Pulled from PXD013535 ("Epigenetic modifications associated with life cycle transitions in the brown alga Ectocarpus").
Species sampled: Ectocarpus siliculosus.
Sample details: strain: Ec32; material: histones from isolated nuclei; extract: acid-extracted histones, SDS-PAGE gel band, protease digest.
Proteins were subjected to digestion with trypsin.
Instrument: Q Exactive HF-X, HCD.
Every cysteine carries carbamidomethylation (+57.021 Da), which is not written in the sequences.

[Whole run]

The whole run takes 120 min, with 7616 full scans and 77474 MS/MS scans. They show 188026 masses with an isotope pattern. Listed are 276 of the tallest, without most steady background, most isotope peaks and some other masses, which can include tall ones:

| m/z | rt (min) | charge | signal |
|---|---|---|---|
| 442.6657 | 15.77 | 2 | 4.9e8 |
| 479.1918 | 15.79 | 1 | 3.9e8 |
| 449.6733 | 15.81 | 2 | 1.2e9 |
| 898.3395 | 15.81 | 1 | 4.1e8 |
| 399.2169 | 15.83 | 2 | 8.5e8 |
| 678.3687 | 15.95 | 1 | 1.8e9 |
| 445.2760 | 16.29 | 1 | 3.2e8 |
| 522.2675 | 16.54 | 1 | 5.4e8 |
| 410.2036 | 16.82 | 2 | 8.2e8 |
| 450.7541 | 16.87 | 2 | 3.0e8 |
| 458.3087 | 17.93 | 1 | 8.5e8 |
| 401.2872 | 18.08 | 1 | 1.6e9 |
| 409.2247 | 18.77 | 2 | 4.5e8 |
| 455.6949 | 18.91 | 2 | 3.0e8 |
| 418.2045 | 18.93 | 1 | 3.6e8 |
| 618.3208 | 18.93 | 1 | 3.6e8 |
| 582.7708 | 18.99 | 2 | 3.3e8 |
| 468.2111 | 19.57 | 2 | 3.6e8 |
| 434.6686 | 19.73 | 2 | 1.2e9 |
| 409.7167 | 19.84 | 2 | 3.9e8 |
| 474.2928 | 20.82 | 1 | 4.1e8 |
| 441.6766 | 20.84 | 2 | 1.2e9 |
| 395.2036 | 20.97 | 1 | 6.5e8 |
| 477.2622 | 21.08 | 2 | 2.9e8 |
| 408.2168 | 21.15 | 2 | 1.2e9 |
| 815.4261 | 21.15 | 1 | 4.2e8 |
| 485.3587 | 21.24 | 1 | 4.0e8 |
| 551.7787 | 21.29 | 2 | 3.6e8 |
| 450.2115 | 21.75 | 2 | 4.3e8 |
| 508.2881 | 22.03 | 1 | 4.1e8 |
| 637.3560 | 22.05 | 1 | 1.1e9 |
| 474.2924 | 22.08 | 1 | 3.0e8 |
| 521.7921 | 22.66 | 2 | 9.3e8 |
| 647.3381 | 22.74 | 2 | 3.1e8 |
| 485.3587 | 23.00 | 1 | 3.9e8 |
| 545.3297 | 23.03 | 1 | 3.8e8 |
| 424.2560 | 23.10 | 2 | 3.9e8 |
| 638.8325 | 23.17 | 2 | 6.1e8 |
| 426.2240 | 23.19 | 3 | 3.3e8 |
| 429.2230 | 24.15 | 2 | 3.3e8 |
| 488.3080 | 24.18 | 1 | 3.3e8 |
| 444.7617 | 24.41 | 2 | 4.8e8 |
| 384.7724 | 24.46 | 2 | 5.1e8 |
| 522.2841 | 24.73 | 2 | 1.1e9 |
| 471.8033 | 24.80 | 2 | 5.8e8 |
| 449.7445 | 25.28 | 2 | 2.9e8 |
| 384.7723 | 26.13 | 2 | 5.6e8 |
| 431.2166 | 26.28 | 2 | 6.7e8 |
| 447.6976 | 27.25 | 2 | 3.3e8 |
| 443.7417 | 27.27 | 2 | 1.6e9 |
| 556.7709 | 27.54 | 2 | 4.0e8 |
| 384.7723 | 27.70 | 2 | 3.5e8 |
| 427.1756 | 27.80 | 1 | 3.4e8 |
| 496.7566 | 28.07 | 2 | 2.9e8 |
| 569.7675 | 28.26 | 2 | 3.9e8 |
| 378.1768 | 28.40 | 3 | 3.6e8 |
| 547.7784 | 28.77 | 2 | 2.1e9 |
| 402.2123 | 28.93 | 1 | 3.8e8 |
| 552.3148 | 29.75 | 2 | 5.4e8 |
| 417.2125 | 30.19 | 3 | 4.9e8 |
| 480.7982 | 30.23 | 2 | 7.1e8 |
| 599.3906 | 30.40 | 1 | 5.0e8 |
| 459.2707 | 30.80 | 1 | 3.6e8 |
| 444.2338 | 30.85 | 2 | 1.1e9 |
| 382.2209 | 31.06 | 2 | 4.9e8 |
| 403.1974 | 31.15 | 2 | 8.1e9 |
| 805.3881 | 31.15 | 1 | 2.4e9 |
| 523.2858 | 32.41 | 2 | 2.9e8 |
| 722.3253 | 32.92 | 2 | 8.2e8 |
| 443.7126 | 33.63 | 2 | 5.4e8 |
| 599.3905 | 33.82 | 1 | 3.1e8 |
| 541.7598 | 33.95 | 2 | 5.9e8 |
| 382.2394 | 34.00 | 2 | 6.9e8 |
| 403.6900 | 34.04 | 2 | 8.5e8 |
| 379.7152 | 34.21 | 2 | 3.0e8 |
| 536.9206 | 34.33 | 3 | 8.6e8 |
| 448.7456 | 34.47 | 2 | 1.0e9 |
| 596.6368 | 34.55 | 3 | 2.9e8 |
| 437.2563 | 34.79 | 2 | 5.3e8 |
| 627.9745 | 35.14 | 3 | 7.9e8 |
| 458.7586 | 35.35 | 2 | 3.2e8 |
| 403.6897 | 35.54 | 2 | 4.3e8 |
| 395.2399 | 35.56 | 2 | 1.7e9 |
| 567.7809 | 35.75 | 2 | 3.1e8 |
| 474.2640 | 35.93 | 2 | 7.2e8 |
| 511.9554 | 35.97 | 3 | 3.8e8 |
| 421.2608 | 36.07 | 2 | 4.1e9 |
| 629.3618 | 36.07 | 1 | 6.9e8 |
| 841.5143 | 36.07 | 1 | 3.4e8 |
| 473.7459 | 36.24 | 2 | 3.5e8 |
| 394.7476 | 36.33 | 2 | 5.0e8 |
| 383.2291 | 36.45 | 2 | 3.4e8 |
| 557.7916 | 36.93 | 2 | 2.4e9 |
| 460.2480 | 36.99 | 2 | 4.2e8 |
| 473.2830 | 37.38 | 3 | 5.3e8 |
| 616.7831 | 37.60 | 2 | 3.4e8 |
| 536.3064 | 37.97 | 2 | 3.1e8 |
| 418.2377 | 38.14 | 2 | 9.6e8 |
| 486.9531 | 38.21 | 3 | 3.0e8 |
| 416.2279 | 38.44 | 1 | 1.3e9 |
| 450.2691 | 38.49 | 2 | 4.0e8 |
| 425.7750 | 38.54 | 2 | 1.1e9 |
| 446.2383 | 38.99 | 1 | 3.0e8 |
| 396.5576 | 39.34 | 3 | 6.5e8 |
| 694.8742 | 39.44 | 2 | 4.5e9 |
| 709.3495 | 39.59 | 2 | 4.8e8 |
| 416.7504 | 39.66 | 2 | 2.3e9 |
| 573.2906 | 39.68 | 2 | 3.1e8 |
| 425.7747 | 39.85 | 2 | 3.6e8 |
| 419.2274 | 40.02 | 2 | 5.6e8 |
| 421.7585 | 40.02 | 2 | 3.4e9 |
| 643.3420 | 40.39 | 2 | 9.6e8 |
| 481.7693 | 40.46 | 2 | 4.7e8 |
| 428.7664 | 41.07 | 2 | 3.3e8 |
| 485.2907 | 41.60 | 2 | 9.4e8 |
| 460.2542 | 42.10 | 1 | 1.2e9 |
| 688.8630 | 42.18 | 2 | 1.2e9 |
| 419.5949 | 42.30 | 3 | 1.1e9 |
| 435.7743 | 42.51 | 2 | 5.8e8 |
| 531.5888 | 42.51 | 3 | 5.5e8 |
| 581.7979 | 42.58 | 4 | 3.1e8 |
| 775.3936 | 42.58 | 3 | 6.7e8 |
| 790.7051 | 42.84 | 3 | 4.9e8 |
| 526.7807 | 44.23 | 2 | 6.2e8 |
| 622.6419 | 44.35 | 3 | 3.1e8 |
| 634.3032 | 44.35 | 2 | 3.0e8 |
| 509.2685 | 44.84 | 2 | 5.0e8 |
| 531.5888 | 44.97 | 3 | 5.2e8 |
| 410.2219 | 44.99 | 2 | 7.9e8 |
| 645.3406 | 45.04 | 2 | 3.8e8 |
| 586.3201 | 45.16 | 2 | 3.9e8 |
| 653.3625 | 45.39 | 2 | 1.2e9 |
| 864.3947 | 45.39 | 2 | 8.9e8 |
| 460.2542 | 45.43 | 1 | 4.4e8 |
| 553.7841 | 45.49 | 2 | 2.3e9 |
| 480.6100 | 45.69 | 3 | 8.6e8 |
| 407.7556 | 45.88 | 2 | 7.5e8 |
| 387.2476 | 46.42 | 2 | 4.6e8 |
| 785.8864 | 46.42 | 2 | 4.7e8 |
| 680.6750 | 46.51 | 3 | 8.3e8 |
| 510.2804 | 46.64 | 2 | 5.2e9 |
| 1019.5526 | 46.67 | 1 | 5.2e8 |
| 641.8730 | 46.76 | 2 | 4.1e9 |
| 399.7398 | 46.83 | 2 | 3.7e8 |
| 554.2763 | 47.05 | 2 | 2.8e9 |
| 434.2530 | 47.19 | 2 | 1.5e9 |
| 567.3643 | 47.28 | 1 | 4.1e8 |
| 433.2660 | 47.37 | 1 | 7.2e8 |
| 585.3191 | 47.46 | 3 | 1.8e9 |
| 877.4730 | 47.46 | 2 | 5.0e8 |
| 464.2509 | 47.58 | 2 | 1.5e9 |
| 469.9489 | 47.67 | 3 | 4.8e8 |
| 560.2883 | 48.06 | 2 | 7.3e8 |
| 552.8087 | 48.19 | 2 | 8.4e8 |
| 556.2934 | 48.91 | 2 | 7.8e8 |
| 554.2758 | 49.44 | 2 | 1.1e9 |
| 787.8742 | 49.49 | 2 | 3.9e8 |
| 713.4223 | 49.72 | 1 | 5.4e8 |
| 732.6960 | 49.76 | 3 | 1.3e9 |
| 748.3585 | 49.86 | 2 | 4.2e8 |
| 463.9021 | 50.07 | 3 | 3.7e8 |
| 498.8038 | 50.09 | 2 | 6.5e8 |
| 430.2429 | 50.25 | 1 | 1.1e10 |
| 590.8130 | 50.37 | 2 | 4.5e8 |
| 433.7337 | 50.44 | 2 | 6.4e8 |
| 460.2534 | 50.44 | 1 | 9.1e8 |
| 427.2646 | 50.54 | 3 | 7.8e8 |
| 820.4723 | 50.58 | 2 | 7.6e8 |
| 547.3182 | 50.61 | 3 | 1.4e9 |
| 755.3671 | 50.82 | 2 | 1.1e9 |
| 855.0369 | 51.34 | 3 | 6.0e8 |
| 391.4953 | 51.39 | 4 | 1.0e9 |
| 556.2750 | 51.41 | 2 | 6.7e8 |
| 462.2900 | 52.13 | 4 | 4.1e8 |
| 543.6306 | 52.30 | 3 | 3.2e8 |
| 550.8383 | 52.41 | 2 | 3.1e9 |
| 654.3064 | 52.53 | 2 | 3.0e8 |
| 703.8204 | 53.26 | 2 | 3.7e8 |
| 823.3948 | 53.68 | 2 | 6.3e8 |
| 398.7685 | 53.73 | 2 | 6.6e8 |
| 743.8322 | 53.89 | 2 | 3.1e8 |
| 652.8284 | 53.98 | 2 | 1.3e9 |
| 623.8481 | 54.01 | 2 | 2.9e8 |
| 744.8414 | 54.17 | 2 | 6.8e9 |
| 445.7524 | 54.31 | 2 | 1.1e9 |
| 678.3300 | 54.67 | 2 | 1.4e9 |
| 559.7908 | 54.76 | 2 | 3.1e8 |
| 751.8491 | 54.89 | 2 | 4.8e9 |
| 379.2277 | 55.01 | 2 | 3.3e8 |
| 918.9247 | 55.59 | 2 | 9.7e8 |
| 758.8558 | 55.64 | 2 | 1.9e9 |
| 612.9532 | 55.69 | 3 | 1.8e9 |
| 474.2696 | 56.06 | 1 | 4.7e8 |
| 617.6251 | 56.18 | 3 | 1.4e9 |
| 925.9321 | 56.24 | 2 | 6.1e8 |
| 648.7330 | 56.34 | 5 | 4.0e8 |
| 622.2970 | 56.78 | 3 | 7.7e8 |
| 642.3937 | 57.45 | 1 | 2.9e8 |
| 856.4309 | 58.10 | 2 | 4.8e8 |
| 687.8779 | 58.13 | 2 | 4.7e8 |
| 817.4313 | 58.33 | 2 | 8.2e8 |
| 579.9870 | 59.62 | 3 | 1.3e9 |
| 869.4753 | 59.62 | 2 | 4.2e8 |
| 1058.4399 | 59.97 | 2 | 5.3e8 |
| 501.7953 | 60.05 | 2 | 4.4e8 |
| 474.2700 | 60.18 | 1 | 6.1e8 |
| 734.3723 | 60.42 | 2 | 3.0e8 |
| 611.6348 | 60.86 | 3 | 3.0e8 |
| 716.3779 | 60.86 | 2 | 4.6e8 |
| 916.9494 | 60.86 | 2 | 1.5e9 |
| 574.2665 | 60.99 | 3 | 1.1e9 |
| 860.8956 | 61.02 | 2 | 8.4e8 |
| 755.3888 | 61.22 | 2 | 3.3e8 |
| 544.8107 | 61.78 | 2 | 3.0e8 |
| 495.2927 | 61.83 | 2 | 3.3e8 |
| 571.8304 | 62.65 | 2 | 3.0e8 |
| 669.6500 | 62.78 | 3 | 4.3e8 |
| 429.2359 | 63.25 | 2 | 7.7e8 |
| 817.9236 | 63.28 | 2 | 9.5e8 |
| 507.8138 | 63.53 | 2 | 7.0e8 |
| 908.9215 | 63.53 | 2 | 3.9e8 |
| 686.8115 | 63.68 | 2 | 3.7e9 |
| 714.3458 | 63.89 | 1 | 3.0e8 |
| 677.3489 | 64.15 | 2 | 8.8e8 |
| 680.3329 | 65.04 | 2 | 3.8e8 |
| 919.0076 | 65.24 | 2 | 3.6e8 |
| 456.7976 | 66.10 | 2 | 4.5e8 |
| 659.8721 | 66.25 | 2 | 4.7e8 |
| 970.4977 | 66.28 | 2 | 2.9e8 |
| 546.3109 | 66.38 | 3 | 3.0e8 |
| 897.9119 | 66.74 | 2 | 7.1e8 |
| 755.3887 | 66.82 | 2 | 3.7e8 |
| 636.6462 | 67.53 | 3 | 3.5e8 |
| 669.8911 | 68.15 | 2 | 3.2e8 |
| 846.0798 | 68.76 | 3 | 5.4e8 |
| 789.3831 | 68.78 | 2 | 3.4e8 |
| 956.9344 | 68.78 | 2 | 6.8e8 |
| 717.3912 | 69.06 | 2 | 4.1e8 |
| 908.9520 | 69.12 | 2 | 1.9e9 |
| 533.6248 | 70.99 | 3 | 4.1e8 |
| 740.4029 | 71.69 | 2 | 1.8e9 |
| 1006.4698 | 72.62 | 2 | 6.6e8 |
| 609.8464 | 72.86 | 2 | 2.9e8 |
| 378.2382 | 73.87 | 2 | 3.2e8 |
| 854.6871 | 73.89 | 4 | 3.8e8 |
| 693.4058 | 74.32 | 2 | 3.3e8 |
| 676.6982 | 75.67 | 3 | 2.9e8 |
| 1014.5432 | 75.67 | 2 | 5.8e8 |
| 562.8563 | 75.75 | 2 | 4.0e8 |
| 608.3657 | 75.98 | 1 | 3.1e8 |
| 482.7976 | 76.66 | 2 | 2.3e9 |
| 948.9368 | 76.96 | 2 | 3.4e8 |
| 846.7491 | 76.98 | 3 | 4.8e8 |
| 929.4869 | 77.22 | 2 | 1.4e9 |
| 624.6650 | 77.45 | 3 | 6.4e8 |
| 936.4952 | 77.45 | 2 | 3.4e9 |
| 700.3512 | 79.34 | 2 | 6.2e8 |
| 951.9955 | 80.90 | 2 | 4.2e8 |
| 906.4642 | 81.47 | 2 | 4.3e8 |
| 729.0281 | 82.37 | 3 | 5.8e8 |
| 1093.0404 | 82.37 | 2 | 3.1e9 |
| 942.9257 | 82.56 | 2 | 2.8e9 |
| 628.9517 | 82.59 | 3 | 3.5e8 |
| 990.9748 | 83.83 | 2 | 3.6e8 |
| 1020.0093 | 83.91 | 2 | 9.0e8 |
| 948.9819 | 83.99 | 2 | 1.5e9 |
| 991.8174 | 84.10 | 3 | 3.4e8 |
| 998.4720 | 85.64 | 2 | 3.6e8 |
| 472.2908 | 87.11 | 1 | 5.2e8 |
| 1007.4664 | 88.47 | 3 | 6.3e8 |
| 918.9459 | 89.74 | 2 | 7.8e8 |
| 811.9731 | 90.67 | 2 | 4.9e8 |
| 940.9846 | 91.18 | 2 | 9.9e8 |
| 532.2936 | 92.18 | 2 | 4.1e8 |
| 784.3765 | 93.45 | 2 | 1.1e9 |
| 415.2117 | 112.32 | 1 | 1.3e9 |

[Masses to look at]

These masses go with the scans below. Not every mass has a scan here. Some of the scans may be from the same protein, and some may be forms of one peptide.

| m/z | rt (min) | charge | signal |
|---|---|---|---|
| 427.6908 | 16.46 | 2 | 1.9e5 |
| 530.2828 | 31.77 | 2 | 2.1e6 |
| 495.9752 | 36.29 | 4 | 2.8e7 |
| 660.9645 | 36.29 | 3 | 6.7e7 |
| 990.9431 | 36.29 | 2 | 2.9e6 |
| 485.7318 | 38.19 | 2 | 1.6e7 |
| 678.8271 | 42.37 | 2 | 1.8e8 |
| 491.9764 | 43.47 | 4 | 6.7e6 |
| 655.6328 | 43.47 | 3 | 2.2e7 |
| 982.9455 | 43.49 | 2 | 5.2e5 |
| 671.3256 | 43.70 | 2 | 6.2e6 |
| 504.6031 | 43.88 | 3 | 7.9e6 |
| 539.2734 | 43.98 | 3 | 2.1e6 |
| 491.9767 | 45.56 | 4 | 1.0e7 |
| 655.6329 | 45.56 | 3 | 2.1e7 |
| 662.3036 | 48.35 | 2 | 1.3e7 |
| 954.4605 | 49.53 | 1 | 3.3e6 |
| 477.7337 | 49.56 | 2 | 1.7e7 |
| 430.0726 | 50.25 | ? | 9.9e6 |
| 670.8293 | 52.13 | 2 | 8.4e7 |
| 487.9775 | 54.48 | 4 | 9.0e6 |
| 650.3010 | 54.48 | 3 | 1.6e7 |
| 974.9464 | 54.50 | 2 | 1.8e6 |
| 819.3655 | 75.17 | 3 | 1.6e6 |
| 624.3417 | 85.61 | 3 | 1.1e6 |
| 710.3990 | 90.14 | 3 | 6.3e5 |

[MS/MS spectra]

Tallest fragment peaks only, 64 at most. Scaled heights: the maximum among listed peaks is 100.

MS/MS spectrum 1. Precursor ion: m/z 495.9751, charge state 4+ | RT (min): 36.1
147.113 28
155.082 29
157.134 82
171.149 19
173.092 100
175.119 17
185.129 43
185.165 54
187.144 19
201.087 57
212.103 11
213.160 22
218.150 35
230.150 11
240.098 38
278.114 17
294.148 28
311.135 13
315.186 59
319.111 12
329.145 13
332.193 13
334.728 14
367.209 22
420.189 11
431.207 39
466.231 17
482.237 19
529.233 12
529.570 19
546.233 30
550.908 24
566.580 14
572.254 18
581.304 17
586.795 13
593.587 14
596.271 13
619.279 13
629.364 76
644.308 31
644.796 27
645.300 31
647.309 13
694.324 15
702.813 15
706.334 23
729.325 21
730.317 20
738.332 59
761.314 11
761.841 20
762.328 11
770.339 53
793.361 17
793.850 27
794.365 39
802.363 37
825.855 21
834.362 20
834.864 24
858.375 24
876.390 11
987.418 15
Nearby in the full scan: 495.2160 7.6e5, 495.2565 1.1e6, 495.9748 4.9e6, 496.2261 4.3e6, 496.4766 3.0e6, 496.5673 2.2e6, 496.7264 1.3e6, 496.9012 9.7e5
Identified fragments: y1 (147.113); y2 (294.148); y3 (431.207); y4 (546.233); y5 (645.300); y12^2+ (770.339); y13^2+ (834.362); b2 (185.129); y2-CH4SO (230.150); y3-CH4SO (367.209); y4-CH4SO (482.237); y5-CH4SO (581.304); y12-CH4SO^2+ (738.332); y13-CH4SO^2+ (802.363); y13-NH3^2+ (825.855); a2 (157.134); internal AEQ-H2O (311.135); internal AEQ (329.145); y13^2+ 13C (834.864)
Candidates, best first: {"LAEQAERFDEM[Oxidation]VDHM[Oxidation]K": "99%"}
Protein: 14-3-3-like protein (1433:1, D7FN58)

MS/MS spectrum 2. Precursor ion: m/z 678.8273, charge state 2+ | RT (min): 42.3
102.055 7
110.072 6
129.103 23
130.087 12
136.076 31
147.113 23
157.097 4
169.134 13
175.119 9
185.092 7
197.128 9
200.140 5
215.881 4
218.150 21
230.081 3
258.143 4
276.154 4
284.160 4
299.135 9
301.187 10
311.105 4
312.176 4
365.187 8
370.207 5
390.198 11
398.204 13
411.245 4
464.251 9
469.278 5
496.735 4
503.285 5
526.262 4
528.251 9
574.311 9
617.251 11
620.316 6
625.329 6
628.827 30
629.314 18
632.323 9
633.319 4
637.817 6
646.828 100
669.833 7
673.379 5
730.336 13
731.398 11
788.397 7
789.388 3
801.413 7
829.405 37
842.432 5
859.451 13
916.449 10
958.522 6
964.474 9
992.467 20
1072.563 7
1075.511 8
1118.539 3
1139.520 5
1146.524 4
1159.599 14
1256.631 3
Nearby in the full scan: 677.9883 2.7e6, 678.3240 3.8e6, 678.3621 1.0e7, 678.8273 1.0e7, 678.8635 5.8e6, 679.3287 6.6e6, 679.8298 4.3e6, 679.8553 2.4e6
Identified fragments: y1 (147.113); y2 (218.150); y3 (365.187); y4 (528.251); b5 (617.251); b6 (730.336); b7 (829.405); b8 (992.467); b8^2+ (496.735); b9 (1139.520); y1-H2O (129.103); y1-NH3 (130.087); y2-H2O (200.140); y3-CH4SO (301.187); y4-CH4SO (464.251); b9-CH4SO (1075.511); a7 (801.413); a8 (964.474); parent-CH4SO^2+ (646.828); parent-H2O^2+ (669.833); imm(Y) (136.076)
Candidates, best first: {"[Acetyl]-TSRDDLVYM[Oxidation]AK": "99%"}
Protein: 14-3-3-like protein (1433:1, D7FN58)

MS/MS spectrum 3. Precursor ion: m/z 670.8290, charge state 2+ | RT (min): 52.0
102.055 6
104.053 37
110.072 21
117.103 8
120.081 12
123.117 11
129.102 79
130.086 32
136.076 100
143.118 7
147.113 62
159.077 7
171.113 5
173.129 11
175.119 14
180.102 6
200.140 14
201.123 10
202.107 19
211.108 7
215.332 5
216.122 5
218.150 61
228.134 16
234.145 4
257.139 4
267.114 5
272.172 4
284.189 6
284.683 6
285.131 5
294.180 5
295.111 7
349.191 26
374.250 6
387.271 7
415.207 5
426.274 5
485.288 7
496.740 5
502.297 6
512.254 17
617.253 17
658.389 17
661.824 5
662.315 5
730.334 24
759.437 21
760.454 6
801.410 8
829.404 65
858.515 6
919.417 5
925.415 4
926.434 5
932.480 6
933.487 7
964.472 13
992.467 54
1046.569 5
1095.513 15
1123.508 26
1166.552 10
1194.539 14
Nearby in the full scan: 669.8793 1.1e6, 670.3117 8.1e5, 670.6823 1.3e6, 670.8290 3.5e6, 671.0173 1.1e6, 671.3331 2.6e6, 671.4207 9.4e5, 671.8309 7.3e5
Against scan 2, this peptide measures about 16.00 Da lighter. Recurring here: that scan's b5, b6, b7, b8, b8^2+, y1 and y2. Moved by the same mass: scan 2's b9 to 1123.508, y3 to 349.191, y4 to 512.254.
Identified fragments: y1 (147.113); y2 (218.150); y3 (349.191); y4 (512.254); b5 (617.253); b6 (730.334); b7 (829.404); b7^2+ (415.207); b8 (992.467); b8^2+ (496.740); b9 (1123.508); b10 (1194.539); y1-H2O (129.102); y1-NH3 (130.086); y2-H2O (200.140); y2-NH3 (201.123); a7 (801.410); a8 (964.472); a9 (1095.513); a10 (1166.552); parent-H2O^2+ (661.824); parent-NH3^2+ (662.315); internal YM-CO (267.114); internal YM (295.111); imm(M) (104.053); imm(Y) (136.076)
Candidates, best first: {"[Acetyl]-TSRDDLVYMAK": "99%"}
Protein: 14-3-3-like protein (1433:1, D7FN58)

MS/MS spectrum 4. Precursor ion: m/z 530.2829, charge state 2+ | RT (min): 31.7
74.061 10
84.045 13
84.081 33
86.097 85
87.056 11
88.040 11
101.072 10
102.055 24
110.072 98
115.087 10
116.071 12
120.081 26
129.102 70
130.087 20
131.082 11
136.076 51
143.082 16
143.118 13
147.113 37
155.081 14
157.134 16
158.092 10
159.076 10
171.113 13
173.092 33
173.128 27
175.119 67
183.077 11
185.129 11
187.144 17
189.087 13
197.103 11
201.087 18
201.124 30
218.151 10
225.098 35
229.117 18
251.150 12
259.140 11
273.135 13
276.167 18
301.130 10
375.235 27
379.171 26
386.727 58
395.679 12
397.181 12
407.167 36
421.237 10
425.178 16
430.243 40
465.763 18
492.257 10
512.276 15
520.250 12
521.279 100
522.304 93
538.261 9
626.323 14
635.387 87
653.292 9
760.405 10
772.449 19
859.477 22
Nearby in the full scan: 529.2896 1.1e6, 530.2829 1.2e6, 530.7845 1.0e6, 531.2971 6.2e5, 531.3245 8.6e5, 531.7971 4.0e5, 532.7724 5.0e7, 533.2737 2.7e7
Identified fragments: no assignments
Candidates, best first: unidentified

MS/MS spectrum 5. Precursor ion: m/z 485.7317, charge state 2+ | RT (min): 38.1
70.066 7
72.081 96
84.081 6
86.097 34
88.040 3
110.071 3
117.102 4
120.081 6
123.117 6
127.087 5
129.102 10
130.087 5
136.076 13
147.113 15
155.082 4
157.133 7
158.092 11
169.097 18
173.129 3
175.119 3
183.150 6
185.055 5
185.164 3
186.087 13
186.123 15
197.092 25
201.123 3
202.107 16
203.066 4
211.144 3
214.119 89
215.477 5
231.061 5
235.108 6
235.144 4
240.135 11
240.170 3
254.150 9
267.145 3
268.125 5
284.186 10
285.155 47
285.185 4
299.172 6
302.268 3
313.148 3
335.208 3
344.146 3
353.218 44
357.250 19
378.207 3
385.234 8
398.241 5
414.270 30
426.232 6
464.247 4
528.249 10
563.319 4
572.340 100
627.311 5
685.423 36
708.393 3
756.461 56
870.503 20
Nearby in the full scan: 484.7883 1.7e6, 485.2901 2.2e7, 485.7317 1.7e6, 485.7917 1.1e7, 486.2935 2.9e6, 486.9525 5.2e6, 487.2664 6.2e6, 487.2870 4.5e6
Compared with scan 2, this peptide measures about 386.19 Da lighter. Recurring here: scan 2's y1 and y4. Shifted by that mass: scan 2's b5 to 231.061 (b2 here), b6 to 344.146 (b3 here).
Identified fragments: y1 (147.113); y4 (528.249); y5 (627.311); b2 (231.061); b3 (344.146); y1-H2O (129.102); y1-NH3 (130.087); y2-NH3 (201.123); y4-CH4SO (464.247); y5-CH4SO (563.319); a1 (88.040); a2 (203.066); imm(V) (72.081); imm(K-NH3) (84.081); imm(L/I) (86.097); imm(Y) (136.076)
Candidates, best first: {"DDLVYM[Oxidation]AK": "99%"}
Protein: 14-3-3-like protein (1433:1, D7FN58)
Likely also present: VNAISAGPIK/2 at m/z 485.29, with b2 (214.119); b3 (285.155); y3 (357.250); b4 (398.241); y4 (414.270); y6 (572.340); y7 (685.423); y8 (756.461); y9 (870.503)

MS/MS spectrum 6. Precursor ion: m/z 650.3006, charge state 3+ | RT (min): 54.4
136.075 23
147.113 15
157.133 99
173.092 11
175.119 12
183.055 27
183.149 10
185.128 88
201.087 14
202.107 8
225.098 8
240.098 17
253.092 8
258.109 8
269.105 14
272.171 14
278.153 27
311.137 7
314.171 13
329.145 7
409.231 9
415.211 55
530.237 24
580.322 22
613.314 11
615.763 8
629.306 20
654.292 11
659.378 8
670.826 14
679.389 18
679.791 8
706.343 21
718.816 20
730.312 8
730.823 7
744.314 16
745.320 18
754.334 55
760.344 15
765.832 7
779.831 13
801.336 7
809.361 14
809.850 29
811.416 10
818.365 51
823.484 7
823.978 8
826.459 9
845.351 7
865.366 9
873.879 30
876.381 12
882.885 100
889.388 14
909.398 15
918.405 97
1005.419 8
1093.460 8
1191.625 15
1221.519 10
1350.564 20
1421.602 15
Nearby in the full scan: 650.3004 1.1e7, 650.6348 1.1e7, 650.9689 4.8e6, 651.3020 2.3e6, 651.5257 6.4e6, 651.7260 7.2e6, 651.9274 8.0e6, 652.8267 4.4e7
Compared with scan 1, this peptide measures about 31.99 Da lighter. Shared peaks include that scan's b2 and y1. Shifted by that mass, divided by the ion's charge: scan 1's y12^2+ to 754.334, y13^2+ to 818.365.
Identified fragments: y1 (147.113); y2 (278.153); y3 (415.211); y4 (530.237); y5 (629.306); y6 (760.344); y7 (889.388); y10^2+ (654.292); y11^2+ (718.816); y12^2+ (754.334); y13^2+ (818.365); y14^2+ (882.885); y15^2+ (918.405); b2 (185.128); b3 (314.171); y13-H2O^2+ (809.361); y13-NH3^2+ (809.850); y14-H2O^2+ (873.879); y15-H2O^2+ (909.398); a2 (157.133); internal AE-CO (173.092); internal AE (201.087); internal DH-CO (225.098); internal EQ-H2O (240.098); internal DH (253.092); internal EQ (258.109); internal HM (269.105); internal AEQ-H2O (311.137); internal AEQ (329.145)
Candidates, best first: {"LAEQAERFDEMVDHMK": "99%"}
Protein: 14-3-3-like protein (1433:1, D7FN58)

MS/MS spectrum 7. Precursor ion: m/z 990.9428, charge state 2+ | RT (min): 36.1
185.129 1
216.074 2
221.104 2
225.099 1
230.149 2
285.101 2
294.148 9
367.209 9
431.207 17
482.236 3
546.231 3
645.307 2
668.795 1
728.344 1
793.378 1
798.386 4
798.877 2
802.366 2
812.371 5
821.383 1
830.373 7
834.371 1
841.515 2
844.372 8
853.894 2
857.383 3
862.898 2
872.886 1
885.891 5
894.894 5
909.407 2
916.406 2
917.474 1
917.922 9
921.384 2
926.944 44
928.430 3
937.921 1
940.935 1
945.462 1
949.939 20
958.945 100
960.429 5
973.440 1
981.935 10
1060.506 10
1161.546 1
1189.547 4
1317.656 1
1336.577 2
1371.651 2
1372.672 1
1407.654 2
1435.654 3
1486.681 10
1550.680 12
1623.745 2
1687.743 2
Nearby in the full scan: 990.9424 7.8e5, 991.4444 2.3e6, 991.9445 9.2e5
Same neutral mass as scan 1, at another charge and at about the same time. Recurring here: that scan's b2, y2, y3, y4, y5 and y13^2+.
Identified fragments: y2 (294.148); y3 (431.207); y4 (546.231); y5 (645.307); y7 (921.384); y13^2+ (834.371); b2 (185.129); b9 (1060.506); b10 (1189.547); b11 (1336.577); b11^2+ (668.795); b12 (1435.654); b13 (1550.680); b14 (1687.743); b14^2+ (844.372); y2-CH4SO (230.149); y3-CH4SO (367.209); y4-CH4SO (482.236); y6-CH4SO (728.344); y7-CH4SO (857.383); y13-CH4SO^2+ (802.366); b12-CH4SO (1371.651); b13-CH4SO (1486.681); b14-CH4SO (1623.745); a10 (1161.546); a12 (1407.654); parent-CH4SO^2+ (958.945); parent-H2O^2+ (981.935)
Candidates, best first: {"LAEQAERFDEM[Oxidation]VDHM[Oxidation]K": "99%"}
Protein: 14-3-3-like protein (1433:1, D7FN58)

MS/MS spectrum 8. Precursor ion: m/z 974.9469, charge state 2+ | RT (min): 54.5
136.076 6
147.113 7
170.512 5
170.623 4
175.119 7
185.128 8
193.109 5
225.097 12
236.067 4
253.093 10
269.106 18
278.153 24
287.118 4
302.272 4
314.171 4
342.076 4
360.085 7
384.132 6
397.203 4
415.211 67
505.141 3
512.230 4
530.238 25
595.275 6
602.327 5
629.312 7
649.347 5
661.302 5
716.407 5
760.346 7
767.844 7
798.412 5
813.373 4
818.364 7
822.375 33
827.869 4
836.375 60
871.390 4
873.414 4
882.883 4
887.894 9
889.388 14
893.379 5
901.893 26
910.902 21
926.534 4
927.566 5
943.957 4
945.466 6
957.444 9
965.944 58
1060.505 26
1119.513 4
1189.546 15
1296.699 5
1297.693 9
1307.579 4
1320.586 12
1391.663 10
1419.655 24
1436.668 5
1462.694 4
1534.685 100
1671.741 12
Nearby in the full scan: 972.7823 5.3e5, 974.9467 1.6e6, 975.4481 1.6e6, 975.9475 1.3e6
The same neutral mass as scan 6, in a different charge state and at about the same time. Recurring here: that scan's y2, y3, y4, y5, y6, y7, y13^2+ and y14^2+.
Identified fragments: y1 (147.113); y2 (278.153); y3 (415.211); y4 (530.238); y5 (629.312); y6 (760.346); y7 (889.388); y10 (1307.579); y13^2+ (818.364); y14^2+ (882.883); b2 (185.128); b3 (314.171); b7 (798.412); b9 (1060.505); b10 (1189.546); b10^2+ (595.275); b11 (1320.586); b12 (1419.655); b13 (1534.685); b13^2+ (767.844); b14 (1671.741); b14^2+ (836.375); b15^2+ (901.893); y3-H2O (397.203); y4-H2O (512.230); b15-NH3^2+ (893.379); a12 (1391.663); parent-H2O^2+ (965.944); internal DH-CO (225.097); internal DH (253.093); internal HM (269.106); internal DHM (384.132)
Candidates, best first: {"LAEQAERFDEMVDHMK": "99%"}
Protein: 14-3-3-like protein (1433:1, D7FN58)

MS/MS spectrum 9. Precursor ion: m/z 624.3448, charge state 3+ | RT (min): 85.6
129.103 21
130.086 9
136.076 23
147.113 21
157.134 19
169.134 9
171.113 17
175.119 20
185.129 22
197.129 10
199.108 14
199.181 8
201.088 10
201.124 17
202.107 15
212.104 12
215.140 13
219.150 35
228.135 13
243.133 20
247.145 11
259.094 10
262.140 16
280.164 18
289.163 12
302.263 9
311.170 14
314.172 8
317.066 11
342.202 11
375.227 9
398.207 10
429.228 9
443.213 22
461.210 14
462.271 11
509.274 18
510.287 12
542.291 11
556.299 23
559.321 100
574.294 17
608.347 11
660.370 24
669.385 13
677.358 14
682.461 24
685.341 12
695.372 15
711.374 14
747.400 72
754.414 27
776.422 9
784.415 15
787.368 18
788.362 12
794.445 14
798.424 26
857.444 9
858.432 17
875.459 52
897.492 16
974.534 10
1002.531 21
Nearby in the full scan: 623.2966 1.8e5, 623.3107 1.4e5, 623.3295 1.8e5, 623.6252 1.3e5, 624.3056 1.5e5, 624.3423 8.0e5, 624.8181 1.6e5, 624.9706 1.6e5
Identified fragments: y1 (175.119); y4 (462.271); y5 (559.321); y5^2+ (280.164); y6 (660.370); y7 (747.400); y8 (875.459); y9 (974.534); b2 (185.129); b3 (314.172); b4 (443.213); b5 (556.299); b6 (669.385); b7 (798.424); b8 (897.492); y5-NH3 (542.291); y8-H2O (857.444); y8-NH3 (858.432); y8-H2O^2+ (429.228); a2 (157.134); internal TP-CO (171.113); internal TP (199.108); internal AE (201.088); internal SL (201.124); internal EI-CO (215.140); internal VQ (228.135); internal EI (243.133); internal EE (259.094); internal LEV (342.202)
Candidates, best first: {"LAEEILEVVQSTPSLSR": "99%"}
Protein: Serine esterase (Esi_0047_0061, D7G287)

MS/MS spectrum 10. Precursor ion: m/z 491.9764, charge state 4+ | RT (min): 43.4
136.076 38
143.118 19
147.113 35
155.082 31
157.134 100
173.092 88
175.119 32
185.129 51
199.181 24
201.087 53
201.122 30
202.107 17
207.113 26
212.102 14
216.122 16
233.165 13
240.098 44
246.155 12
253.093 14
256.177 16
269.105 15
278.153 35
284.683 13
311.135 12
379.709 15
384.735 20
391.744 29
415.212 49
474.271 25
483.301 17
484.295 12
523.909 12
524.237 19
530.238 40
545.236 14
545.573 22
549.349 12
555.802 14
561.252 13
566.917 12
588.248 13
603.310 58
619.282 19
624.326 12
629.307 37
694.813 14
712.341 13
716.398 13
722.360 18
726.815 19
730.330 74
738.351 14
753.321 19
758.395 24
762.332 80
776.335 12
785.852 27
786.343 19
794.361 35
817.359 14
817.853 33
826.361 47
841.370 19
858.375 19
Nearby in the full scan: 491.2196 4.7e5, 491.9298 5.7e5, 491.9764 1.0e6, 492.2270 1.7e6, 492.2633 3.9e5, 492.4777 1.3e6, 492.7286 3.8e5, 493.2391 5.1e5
Against scan 7, this peptide measures about 15.99 Da lighter. Recurring here: that scan's b2. Shifted by that mass, divided by the ion's charge: that scan's y2 to 278.153, y3 to 415.212, y4 to 530.238, y5 to 629.307, y13^2+ to 826.361.
Identified fragments: y1 (147.113); y2 (278.153); y3 (415.212); y4 (530.238); y5 (629.307); y6 (776.335); y11^2+ (726.815); y12^2+ (762.332); y13^2+ (826.361); b2 (185.129); y6-CH4SO (712.341); y11-CH4SO^2+ (694.813); y12-CH4SO^2+ (730.330); y13-CH4SO^2+ (794.361); y13-H2O^2+ (817.359); y13-NH3^2+ (817.853); a2 (157.134)
Candidates, best first: {"LAEQAERFDEM[Oxidation]VDHMK": "99%"}
Protein: 14-3-3-like protein (1433:1, D7FN58)

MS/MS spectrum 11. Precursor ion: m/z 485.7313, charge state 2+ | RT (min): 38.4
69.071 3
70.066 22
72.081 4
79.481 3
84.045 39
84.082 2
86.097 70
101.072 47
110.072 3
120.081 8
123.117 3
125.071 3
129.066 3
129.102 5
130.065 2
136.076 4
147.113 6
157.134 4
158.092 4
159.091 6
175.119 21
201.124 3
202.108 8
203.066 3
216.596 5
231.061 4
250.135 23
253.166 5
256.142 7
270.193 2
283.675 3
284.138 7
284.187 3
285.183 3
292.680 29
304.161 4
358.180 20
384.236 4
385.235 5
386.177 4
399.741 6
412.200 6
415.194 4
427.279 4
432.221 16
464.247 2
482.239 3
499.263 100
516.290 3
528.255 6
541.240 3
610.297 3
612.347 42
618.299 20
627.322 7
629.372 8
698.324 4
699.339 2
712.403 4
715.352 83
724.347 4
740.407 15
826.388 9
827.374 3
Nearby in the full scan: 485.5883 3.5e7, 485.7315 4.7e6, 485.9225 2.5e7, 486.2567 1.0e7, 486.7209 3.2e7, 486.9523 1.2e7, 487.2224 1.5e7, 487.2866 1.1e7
The same precursor as scan 5 and at about the same time. The peaks in common include that scan's b2, y1, y4 and y5.
Identified fragments: y1 (147.113); y4 (528.255); y5 (627.322); y6 (740.407); b2 (231.061); y1-H2O (129.102); y2-NH3 (201.124); y5-NH3 (610.297); a2 (203.066); imm(V) (72.081); imm(K-NH3) (84.082); imm(L/I) (86.097); imm(Y) (136.076)
Candidates, best first: {"DDLVYM[Oxidation]AK": "98%"}
Protein: 14-3-3-like protein (1433:1, D7FN58)
Likely also present: IRNDIQPWQER/3 at m/z 485.59, with y1 (175.119); b2 (270.193); b3 (384.236); y3 (432.221); b4 (499.263); b5 (612.347); y4 (618.299)

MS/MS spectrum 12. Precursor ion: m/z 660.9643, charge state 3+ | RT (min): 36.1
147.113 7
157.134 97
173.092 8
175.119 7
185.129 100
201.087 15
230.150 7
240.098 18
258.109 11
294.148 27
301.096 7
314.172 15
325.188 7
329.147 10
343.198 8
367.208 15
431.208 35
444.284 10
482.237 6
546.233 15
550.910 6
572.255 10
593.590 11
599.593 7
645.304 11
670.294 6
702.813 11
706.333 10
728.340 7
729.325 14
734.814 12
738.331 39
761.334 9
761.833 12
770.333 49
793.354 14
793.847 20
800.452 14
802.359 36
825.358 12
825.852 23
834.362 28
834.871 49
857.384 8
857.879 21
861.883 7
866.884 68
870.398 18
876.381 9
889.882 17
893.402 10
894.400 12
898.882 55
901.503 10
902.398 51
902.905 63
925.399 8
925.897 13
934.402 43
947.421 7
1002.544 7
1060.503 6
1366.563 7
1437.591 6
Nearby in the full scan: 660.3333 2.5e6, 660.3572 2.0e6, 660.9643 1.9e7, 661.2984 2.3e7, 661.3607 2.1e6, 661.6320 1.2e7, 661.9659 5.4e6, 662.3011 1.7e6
The same neutral mass as scan 7, at another charge and at about the same time. The peaks in common include that scan's b2, b9, y2, y3, y4, y5 and y13^2+.
Identified fragments: y1 (147.113); y2 (294.148); y3 (431.208); y4 (546.233); y5 (645.304); y10^2+ (670.294); y11^2+ (734.814); y12^2+ (770.333); y13^2+ (834.362); y14^2+ (898.882); y14^3+ (599.593); y15^2+ (934.402); b2 (185.129); b3 (314.172); b9 (1060.503); y2-CH4SO (230.150); y3-CH4SO (367.208); y4-CH4SO (482.237); y6-CH4SO (728.340); y7-CH4SO (857.384); y11-CH4SO^2+ (702.813); y12-CH4SO^2+ (738.331); y12-H2O^2+ (761.334); y13-CH4SO^2+ (802.359); y13-H2O^2+ (825.358); y13-NH3^2+ (825.852); y14-CH4SO^2+ (866.884); y14-H2O^2+ (889.882); y15-CH4SO^2+ (902.398); y15-H2O^2+ (925.399); y15-NH3^2+ (925.897); a2 (157.134); internal AE-CO (173.092); internal AE (201.087); internal EQ-H2O (240.098); internal EQ (258.109); internal AEQ (329.147); y12-H2O^2+ 13C (761.833); y13^2+ 13C (834.871); y15-CH4SO^2+ 13C (902.905)
Candidates, best first: {"LAEQAERFDEM[Oxidation]VDHM[Oxidation]K": "99%"}
Protein: 14-3-3-like protein (1433:1, D7FN58)

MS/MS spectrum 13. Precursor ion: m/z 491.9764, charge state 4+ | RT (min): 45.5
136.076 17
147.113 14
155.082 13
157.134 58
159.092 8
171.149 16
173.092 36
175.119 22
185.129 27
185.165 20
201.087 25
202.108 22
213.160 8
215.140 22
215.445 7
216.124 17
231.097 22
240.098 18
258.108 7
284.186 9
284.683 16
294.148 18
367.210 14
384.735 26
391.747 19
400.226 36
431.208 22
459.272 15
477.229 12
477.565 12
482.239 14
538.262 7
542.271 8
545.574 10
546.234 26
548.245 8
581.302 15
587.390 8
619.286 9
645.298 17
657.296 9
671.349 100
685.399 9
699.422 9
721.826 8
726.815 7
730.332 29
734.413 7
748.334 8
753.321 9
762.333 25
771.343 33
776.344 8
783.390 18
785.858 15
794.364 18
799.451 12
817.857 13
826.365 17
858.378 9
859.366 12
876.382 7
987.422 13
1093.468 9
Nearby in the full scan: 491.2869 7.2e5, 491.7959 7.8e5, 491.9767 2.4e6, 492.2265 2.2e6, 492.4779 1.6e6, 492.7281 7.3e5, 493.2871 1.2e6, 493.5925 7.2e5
Same precursor as scan 10, but 2 min later. A modification may sit on another residue here, which would move the fragments between the two sites. Recurring here: scan 10's b2, y1, y6, y11^2+, y12^2+ and y13^2+.
Identified fragments: y1 (147.113); y2 (294.148); y3 (431.208); y4 (546.234); y5 (645.298); y6 (776.344); y11^2+ (726.815); y12^2+ (762.333); y13^2+ (826.365); b2 (185.129); y3-CH4SO (367.210); y4-CH4SO (482.239); y5-CH4SO (581.302); y12-CH4SO^2+ (730.332); y13-CH4SO^2+ (794.364); y13-NH3^2+ (817.857); a2 (157.134); internal ERFD (548.245)
Candidates, best first: {"LAEQAERFDEMVDHM[Oxidation]K": "99%"}
Protein: 14-3-3-like protein (1433:1, D7FN58)

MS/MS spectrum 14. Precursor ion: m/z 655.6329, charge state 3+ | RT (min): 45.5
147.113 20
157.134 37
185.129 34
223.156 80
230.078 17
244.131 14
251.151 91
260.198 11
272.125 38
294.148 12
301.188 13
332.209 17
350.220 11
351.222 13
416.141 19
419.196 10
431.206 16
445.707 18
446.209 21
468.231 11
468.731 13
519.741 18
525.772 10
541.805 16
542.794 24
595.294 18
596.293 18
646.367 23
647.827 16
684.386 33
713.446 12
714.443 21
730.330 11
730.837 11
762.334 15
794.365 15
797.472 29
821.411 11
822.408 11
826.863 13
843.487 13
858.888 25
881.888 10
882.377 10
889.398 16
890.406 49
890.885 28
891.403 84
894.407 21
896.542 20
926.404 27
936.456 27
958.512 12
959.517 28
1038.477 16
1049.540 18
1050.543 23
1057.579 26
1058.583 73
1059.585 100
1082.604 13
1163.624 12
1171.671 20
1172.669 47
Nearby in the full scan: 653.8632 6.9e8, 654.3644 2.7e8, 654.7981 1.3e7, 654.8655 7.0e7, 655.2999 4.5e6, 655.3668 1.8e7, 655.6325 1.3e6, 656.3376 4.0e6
The same neutral mass as scan 10, at another charge, but 2 min later. A modification may sit on another residue here, which would move the fragments between the two sites. Shared peaks include scan 10's b2, y1 and y12^2+.
Identified fragments: y1 (147.113); y2 (294.148); y3 (431.206); y12^2+ (762.334); y14^2+ (890.885); y15^2+ (926.404); b2 (185.129); y12-CH4SO^2+ (730.330); y14-CH4SO^2+ (858.888); y14-H2O^2+ (881.888); y14-NH3^2+ (882.377); y15-CH4SO^2+ (894.407); a2 (157.134); y12-CH4SO^2+ 13C (730.837)
Candidates, best first: {"LAEQAERFDEMVDHM[Oxidation]K": "90%"}
Protein: 14-3-3-like protein (1433:1, D7FN58)
Likely also present: NDGEVIHFVGPK/2 at m/z 656.34, with b2 (230.078); y3 (301.188); b4 (416.141); y6 (684.386); y7 (797.472); y10 (1082.604)

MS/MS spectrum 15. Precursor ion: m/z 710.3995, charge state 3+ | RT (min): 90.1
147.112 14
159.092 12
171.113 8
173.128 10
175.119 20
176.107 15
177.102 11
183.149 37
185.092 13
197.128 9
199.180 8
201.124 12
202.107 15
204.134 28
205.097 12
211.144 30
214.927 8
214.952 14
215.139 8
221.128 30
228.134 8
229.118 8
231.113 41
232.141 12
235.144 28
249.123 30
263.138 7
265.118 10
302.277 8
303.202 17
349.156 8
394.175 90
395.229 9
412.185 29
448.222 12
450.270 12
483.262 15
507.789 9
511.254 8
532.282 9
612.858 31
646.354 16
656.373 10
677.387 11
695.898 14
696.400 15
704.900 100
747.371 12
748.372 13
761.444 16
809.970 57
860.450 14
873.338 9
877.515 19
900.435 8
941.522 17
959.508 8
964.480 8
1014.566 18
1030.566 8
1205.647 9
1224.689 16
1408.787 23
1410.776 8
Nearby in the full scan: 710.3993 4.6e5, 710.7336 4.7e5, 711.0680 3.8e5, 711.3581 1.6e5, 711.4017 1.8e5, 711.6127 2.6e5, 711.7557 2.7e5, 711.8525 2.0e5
Identified fragments: y1 (147.112); y2 (204.134); y3 (303.202); y4 (450.270); y9 (877.515); y10 (1014.566); y10^2+ (507.789); y12^2+ (612.858); y13^2+ (656.373); y14 (1408.787); y14^2+ (704.900); y15^2+ (761.444); y16^2+ (809.970); b2 (249.123); b3 (412.185); b4 (511.254); y14-H2O^2+ (695.898); b2-H2O (231.113); b3-H2O (394.175); a2 (221.128); a4 (483.262); internal SL-CO (173.128); internal PL-CO (183.149); internal PS (185.092); internal VP (197.128); internal SL (201.124); internal PL (211.144); internal AGV (228.134); internal YV-CO (235.144); internal YV (263.138); internal TY (265.118); internal PLPS (395.229); y14-H2O^2+ 13C (696.400)
Candidates, best first: {"FTYVPLPSPLHSLAGVFVGK": "99%"}
Protein: Serine esterase (Esi_0047_0061, D7G287)

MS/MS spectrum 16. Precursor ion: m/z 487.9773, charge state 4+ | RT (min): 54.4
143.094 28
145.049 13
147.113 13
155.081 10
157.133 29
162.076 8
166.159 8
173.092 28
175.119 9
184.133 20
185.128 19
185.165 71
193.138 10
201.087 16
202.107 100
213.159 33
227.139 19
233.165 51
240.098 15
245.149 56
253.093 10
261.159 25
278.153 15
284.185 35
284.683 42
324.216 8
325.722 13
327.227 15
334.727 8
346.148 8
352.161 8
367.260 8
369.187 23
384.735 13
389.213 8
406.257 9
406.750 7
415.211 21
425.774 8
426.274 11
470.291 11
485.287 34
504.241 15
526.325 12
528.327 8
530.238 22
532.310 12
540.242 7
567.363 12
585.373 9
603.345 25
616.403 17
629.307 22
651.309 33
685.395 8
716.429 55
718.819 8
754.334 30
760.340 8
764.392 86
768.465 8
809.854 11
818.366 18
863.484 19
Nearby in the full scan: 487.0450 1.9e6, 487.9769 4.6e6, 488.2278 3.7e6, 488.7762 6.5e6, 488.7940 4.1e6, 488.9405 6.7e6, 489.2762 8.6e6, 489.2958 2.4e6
The same neutral mass as scan 6, at another charge and at about the same time. Shared peaks include that scan's y2, y3, y4, y5, y6, y11^2+, y12^2+ and y13^2+.
Identified fragments: y1 (147.113); y2 (278.153); y3 (415.211); y4 (530.238); y5 (629.307); y6 (760.340); y11^2+ (718.819); y12^2+ (754.334); y13^2+ (818.366); b2 (185.128); y13-NH3^2+ (809.854); a2 (157.133)
Candidates, best first: {"LAEQAERFDEMVDHMK": "99%"}
Protein: 14-3-3-like protein (1433:1, D7FN58)
Likely also present: LVLFDNAGK/2 at m/z 488.78, with b2 (213.159); y4 (389.213); y5 (504.241); y6 (651.309); y7 (764.392)

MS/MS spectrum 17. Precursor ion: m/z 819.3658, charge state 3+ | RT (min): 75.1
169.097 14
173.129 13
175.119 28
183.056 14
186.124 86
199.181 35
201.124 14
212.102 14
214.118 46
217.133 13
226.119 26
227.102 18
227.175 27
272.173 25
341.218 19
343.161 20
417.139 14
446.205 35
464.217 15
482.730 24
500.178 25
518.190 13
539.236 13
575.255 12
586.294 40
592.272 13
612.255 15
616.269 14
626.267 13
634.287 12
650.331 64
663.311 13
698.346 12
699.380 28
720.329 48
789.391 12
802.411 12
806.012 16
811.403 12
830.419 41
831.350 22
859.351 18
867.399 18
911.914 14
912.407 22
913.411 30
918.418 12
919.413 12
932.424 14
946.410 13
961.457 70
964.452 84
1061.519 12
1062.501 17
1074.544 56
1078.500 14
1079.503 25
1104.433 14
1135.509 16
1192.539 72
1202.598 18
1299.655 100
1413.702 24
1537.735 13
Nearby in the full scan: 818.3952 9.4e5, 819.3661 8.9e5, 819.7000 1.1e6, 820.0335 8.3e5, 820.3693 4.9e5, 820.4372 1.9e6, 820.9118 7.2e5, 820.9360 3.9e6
Identified fragments: no assignments
Candidates, best first: unidentified

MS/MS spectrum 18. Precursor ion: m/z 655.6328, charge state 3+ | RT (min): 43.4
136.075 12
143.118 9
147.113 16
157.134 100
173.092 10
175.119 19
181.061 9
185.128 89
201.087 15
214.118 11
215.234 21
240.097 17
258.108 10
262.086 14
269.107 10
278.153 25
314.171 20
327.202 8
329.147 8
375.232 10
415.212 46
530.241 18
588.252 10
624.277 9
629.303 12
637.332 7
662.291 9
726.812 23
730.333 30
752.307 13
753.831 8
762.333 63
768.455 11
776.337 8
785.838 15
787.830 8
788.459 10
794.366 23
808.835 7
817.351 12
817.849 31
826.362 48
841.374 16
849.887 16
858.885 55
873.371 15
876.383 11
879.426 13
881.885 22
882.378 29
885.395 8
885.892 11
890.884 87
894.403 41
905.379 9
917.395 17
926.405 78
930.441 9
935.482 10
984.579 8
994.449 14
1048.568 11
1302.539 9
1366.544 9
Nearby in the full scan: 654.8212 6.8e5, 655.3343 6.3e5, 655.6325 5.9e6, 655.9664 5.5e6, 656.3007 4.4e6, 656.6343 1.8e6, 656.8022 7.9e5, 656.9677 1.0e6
The same neutral mass as scan 10, in a different charge state and at about the same time. Recurring here: that scan's y2, y3, y4, y5, y6, y11^2+, y12^2+ and y13^2+.
Identified fragments: y1 (147.113); y2 (278.153); y3 (415.212); y4 (530.241); y5 (629.303); y6 (776.337); y7 (905.379); y10^2+ (662.291); y11^2+ (726.812); y12^2+ (762.333); y13^2+ (826.362); y14^2+ (890.884); y15^2+ (926.405); b2 (185.128); b3 (314.171); y12-CH4SO^2+ (730.333); y13-CH4SO^2+ (794.366); y13-H2O^2+ (817.351); y13-NH3^2+ (817.849); y14-CH4SO^2+ (858.885); y14-H2O^2+ (881.885); y14-NH3^2+ (882.378); y15-CH4SO^2+ (894.403); y15-H2O^2+ (917.395); a2 (157.134); internal AE-CO (173.092); internal AE (201.087); internal EQ-H2O (240.097); internal EQ (258.108); internal HM (269.107); internal AEQ (329.147)
Candidates, best first: {"LAEQAERFDEM[Oxidation]VDHMK": "99%"}
Protein: 14-3-3-like protein (1433:1, D7FN58)

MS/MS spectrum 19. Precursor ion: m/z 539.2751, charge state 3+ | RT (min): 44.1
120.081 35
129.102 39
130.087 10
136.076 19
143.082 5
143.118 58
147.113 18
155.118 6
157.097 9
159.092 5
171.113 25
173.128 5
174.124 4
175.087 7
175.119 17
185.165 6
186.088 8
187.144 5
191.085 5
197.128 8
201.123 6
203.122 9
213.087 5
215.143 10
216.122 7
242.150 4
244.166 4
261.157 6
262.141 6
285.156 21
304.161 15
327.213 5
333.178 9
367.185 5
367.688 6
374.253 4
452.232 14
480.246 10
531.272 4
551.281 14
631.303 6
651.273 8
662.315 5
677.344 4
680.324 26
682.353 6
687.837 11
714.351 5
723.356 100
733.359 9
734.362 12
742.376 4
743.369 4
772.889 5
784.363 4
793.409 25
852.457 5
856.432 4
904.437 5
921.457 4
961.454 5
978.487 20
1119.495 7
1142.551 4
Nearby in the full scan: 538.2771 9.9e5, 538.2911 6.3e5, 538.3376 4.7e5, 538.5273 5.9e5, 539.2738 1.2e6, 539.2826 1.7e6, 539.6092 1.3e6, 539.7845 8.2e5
Identified fragments: y1 (175.119); y2 (304.161); y5 (651.273); y9 (1119.495); y11^2+ (687.837); y12^2+ (723.356); y13^2+ (772.889); b2 (171.113); b3 (242.150); b8 (852.457); y12-H2O^2+ (714.351); a2 (143.118); internal AVR (327.213)
Candidates, best first: {"AVAVRPEELSMEER": "99%"}
Protein: a variant or close relative of 14-3-3-like protein (1433:1, D7FN58)

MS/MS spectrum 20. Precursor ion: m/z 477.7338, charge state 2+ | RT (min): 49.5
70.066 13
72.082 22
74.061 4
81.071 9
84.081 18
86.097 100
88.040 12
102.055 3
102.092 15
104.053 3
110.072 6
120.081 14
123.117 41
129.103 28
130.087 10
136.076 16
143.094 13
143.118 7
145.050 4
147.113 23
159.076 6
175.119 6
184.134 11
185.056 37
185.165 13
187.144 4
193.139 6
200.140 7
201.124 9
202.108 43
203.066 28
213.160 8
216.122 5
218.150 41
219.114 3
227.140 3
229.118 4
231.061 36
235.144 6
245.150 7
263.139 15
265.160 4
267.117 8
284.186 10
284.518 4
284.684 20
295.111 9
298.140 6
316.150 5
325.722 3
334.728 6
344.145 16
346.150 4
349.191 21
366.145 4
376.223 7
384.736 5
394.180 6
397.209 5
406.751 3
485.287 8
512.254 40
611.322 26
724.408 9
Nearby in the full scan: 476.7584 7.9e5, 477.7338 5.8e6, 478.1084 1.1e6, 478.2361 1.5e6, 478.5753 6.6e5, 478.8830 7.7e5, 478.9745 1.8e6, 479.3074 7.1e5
Compared with scan 11, this peptide measures about 16.00 Da lighter. The peaks in common include that scan's b2 and y1. Moved by the same mass: scan 11's y4 to 512.254, y5 to 611.322, y6 to 724.408.
Identified fragments: y1 (147.113); y2 (218.150); y3 (349.191); y4 (512.254); y5 (611.322); y6 (724.408); b2 (231.061); b3 (344.145); y1-H2O (129.103); y1-NH3 (130.087); y2-H2O (200.140); y2-NH3 (201.124); a1 (88.040); a2 (203.066); a3 (316.150); internal LV-CO (185.165); internal LV (213.160); internal DL (229.118); internal VY-CO (235.144); internal VY (263.139); internal YM-CO (267.117); internal YM (295.111); internal YMA (366.145); internal LVY (376.223); internal VYM (394.180); imm(V) (72.082); imm(K-NH3) (84.081); imm(L/I) (86.097); imm(M) (104.053); imm(Y) (136.076)
Candidates, best first: {"DDLVYMAK": "99%"}
Protein: 14-3-3-like protein (1433:1, D7FN58)

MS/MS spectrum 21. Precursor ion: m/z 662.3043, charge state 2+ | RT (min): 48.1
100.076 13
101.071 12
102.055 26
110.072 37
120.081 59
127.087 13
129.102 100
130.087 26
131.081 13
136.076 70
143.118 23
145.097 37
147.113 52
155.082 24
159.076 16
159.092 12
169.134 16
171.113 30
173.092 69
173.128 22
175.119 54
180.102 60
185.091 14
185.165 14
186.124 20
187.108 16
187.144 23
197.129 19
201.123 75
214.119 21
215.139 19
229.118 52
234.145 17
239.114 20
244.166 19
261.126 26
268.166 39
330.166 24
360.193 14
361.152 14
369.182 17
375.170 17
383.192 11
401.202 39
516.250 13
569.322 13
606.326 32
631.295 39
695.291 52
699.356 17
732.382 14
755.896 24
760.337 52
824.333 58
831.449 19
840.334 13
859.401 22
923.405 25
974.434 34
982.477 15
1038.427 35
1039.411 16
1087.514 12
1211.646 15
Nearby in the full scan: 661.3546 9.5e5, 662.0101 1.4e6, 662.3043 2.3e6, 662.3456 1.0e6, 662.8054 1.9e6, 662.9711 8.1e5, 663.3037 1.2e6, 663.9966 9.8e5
Identified fragments: no assignments
Candidates, best first: no peptide assigned

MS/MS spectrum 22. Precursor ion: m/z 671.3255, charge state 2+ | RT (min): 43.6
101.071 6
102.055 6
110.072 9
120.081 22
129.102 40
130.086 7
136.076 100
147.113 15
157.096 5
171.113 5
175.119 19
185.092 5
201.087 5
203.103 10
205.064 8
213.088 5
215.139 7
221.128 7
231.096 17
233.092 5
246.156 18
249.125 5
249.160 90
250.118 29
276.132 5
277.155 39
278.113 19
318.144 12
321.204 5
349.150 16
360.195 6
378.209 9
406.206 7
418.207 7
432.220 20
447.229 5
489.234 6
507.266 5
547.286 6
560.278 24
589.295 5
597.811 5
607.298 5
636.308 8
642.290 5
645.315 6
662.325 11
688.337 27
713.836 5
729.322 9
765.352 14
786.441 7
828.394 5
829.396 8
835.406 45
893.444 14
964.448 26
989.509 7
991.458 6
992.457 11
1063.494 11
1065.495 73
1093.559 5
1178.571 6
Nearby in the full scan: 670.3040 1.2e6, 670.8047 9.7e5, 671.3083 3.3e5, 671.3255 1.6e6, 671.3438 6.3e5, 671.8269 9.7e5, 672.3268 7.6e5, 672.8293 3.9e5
Identified fragments: y1 (175.119); y2 (246.156); y4 (432.220); y5 (560.278); y6 (688.337); y7 (835.406); y7^2+ (418.207); y8 (964.448); y9 (1065.495); y10 (1178.571); b2 (277.155); b3-H2O (360.195); b4-H2O (489.234); b5-H2O (636.308); b6-NH3 (765.352); a2 (249.160); parent-H2O^2+ (662.325); internal EA (201.087); internal TE-CO (203.103); internal TE-H2O (213.088); internal LT (215.139); internal TE (231.096); internal FQ (276.132); imm(Q) (101.071); imm(E) (102.055); imm(F) (120.081); imm(Y) (136.076)
Candidates, best first: {"YLTEFQQGEAR": "99%"}
Protein: a variant or close relative of 14-3-3-like protein (1433:1, D7FN58)
Likely also present: NYAYVSSGGMYK/2 at m/z 670.30, with y1 (147.113); b2 (278.113); b3 (349.150); y6 (642.290); y7 (729.322); y8 (828.394); y9 (991.458)

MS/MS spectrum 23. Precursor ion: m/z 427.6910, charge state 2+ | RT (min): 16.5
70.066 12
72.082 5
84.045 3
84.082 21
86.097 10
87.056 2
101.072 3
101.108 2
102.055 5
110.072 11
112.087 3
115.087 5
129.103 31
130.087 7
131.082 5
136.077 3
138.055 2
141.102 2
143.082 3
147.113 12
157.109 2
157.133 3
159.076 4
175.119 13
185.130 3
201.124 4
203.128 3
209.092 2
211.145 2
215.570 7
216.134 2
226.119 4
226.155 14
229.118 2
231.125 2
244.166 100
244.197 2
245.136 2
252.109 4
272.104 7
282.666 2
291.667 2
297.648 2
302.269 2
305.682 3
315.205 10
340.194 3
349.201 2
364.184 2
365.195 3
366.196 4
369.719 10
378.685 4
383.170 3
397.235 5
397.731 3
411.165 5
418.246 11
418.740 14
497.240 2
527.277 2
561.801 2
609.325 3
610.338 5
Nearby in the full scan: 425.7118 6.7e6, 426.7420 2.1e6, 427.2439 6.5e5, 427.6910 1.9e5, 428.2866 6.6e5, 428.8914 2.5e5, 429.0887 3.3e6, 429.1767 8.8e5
Identified fragments: no assignments
Candidates, best first: unknown

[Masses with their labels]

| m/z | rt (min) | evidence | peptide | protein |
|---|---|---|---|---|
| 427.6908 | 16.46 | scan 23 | no label | - |
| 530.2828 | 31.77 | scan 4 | no label | - |
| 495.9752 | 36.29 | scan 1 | LAEQAERFDEM[Oxidation]VDHM[Oxidation]K | 14-3-3-like protein (D7FN58) |
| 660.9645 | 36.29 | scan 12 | LAEQAERFDEM[Oxidation]VDHM[Oxidation]K | 14-3-3-like protein (D7FN58) |
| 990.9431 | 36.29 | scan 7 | LAEQAERFDEM[Oxidation]VDHM[Oxidation]K | 14-3-3-like protein (D7FN58) |
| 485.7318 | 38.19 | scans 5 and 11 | DDLVYM[Oxidation]AK | 14-3-3-like protein (D7FN58) |
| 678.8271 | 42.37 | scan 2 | [Acetyl]-TSRDDLVYM[Oxidation]AK | 14-3-3-like protein (D7FN58) |
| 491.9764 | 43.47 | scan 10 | LAEQAERFDEM[Oxidation]VDHMK | 14-3-3-like protein (D7FN58) |
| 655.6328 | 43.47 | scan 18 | LAEQAERFDEM[Oxidation]VDHMK | 14-3-3-like protein (D7FN58) |
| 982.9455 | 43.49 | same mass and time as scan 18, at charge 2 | LAEQAERFDEM[Oxidation]VDHMK | 14-3-3-like protein (D7FN58) |
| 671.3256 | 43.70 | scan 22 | YLTEFQQGEAR | a variant or close relative of 14-3-3-like protein (D7FN58) |
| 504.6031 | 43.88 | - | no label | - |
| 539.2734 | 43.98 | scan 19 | AVAVRPEELSMEER | a variant or close relative of 14-3-3-like protein (D7FN58) |
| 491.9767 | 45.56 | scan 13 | LAEQAERFDEMVDHM[Oxidation]K | 14-3-3-like protein (D7FN58) |
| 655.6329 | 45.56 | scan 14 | LAEQAERFDEMVDHM[Oxidation]K | 14-3-3-like protein (D7FN58) |
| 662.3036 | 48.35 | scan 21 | no label | - |
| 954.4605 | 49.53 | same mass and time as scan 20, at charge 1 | DDLVYMAK | 14-3-3-like protein (D7FN58) |
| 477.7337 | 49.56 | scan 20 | DDLVYMAK | 14-3-3-like protein (D7FN58) |
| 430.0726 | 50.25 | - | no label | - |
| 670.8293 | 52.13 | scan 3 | [Acetyl]-TSRDDLVYMAK | 14-3-3-like protein (D7FN58) |
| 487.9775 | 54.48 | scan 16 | LAEQAERFDEMVDHMK | 14-3-3-like protein (D7FN58) |
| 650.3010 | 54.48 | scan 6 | LAEQAERFDEMVDHMK | 14-3-3-like protein (D7FN58) |
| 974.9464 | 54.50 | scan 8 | LAEQAERFDEMVDHMK | 14-3-3-like protein (D7FN58) |
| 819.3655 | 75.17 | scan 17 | no label | - |
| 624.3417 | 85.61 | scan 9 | LAEEILEVVQSTPSLSR | Serine esterase (D7G287) |
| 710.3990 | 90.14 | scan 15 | FTYVPLPSPLHSLAGVFVGK | Serine esterase (D7G287) |

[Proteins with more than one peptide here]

- Scans 1, 2, 3, 5, 6, 7, 8, 10, 11, 12, 13, 14, 16, 18, 19, 20 and 22: 5 peptides of 14-3-3-like protein (1433:1, D7FN58) or of its close relatives.
- Scans 9 and 15: 2 peptides of Serine esterase (Esi_0047_0061, D7G287). These scans cover residues 118-134 and 191-210 of its 486 residues.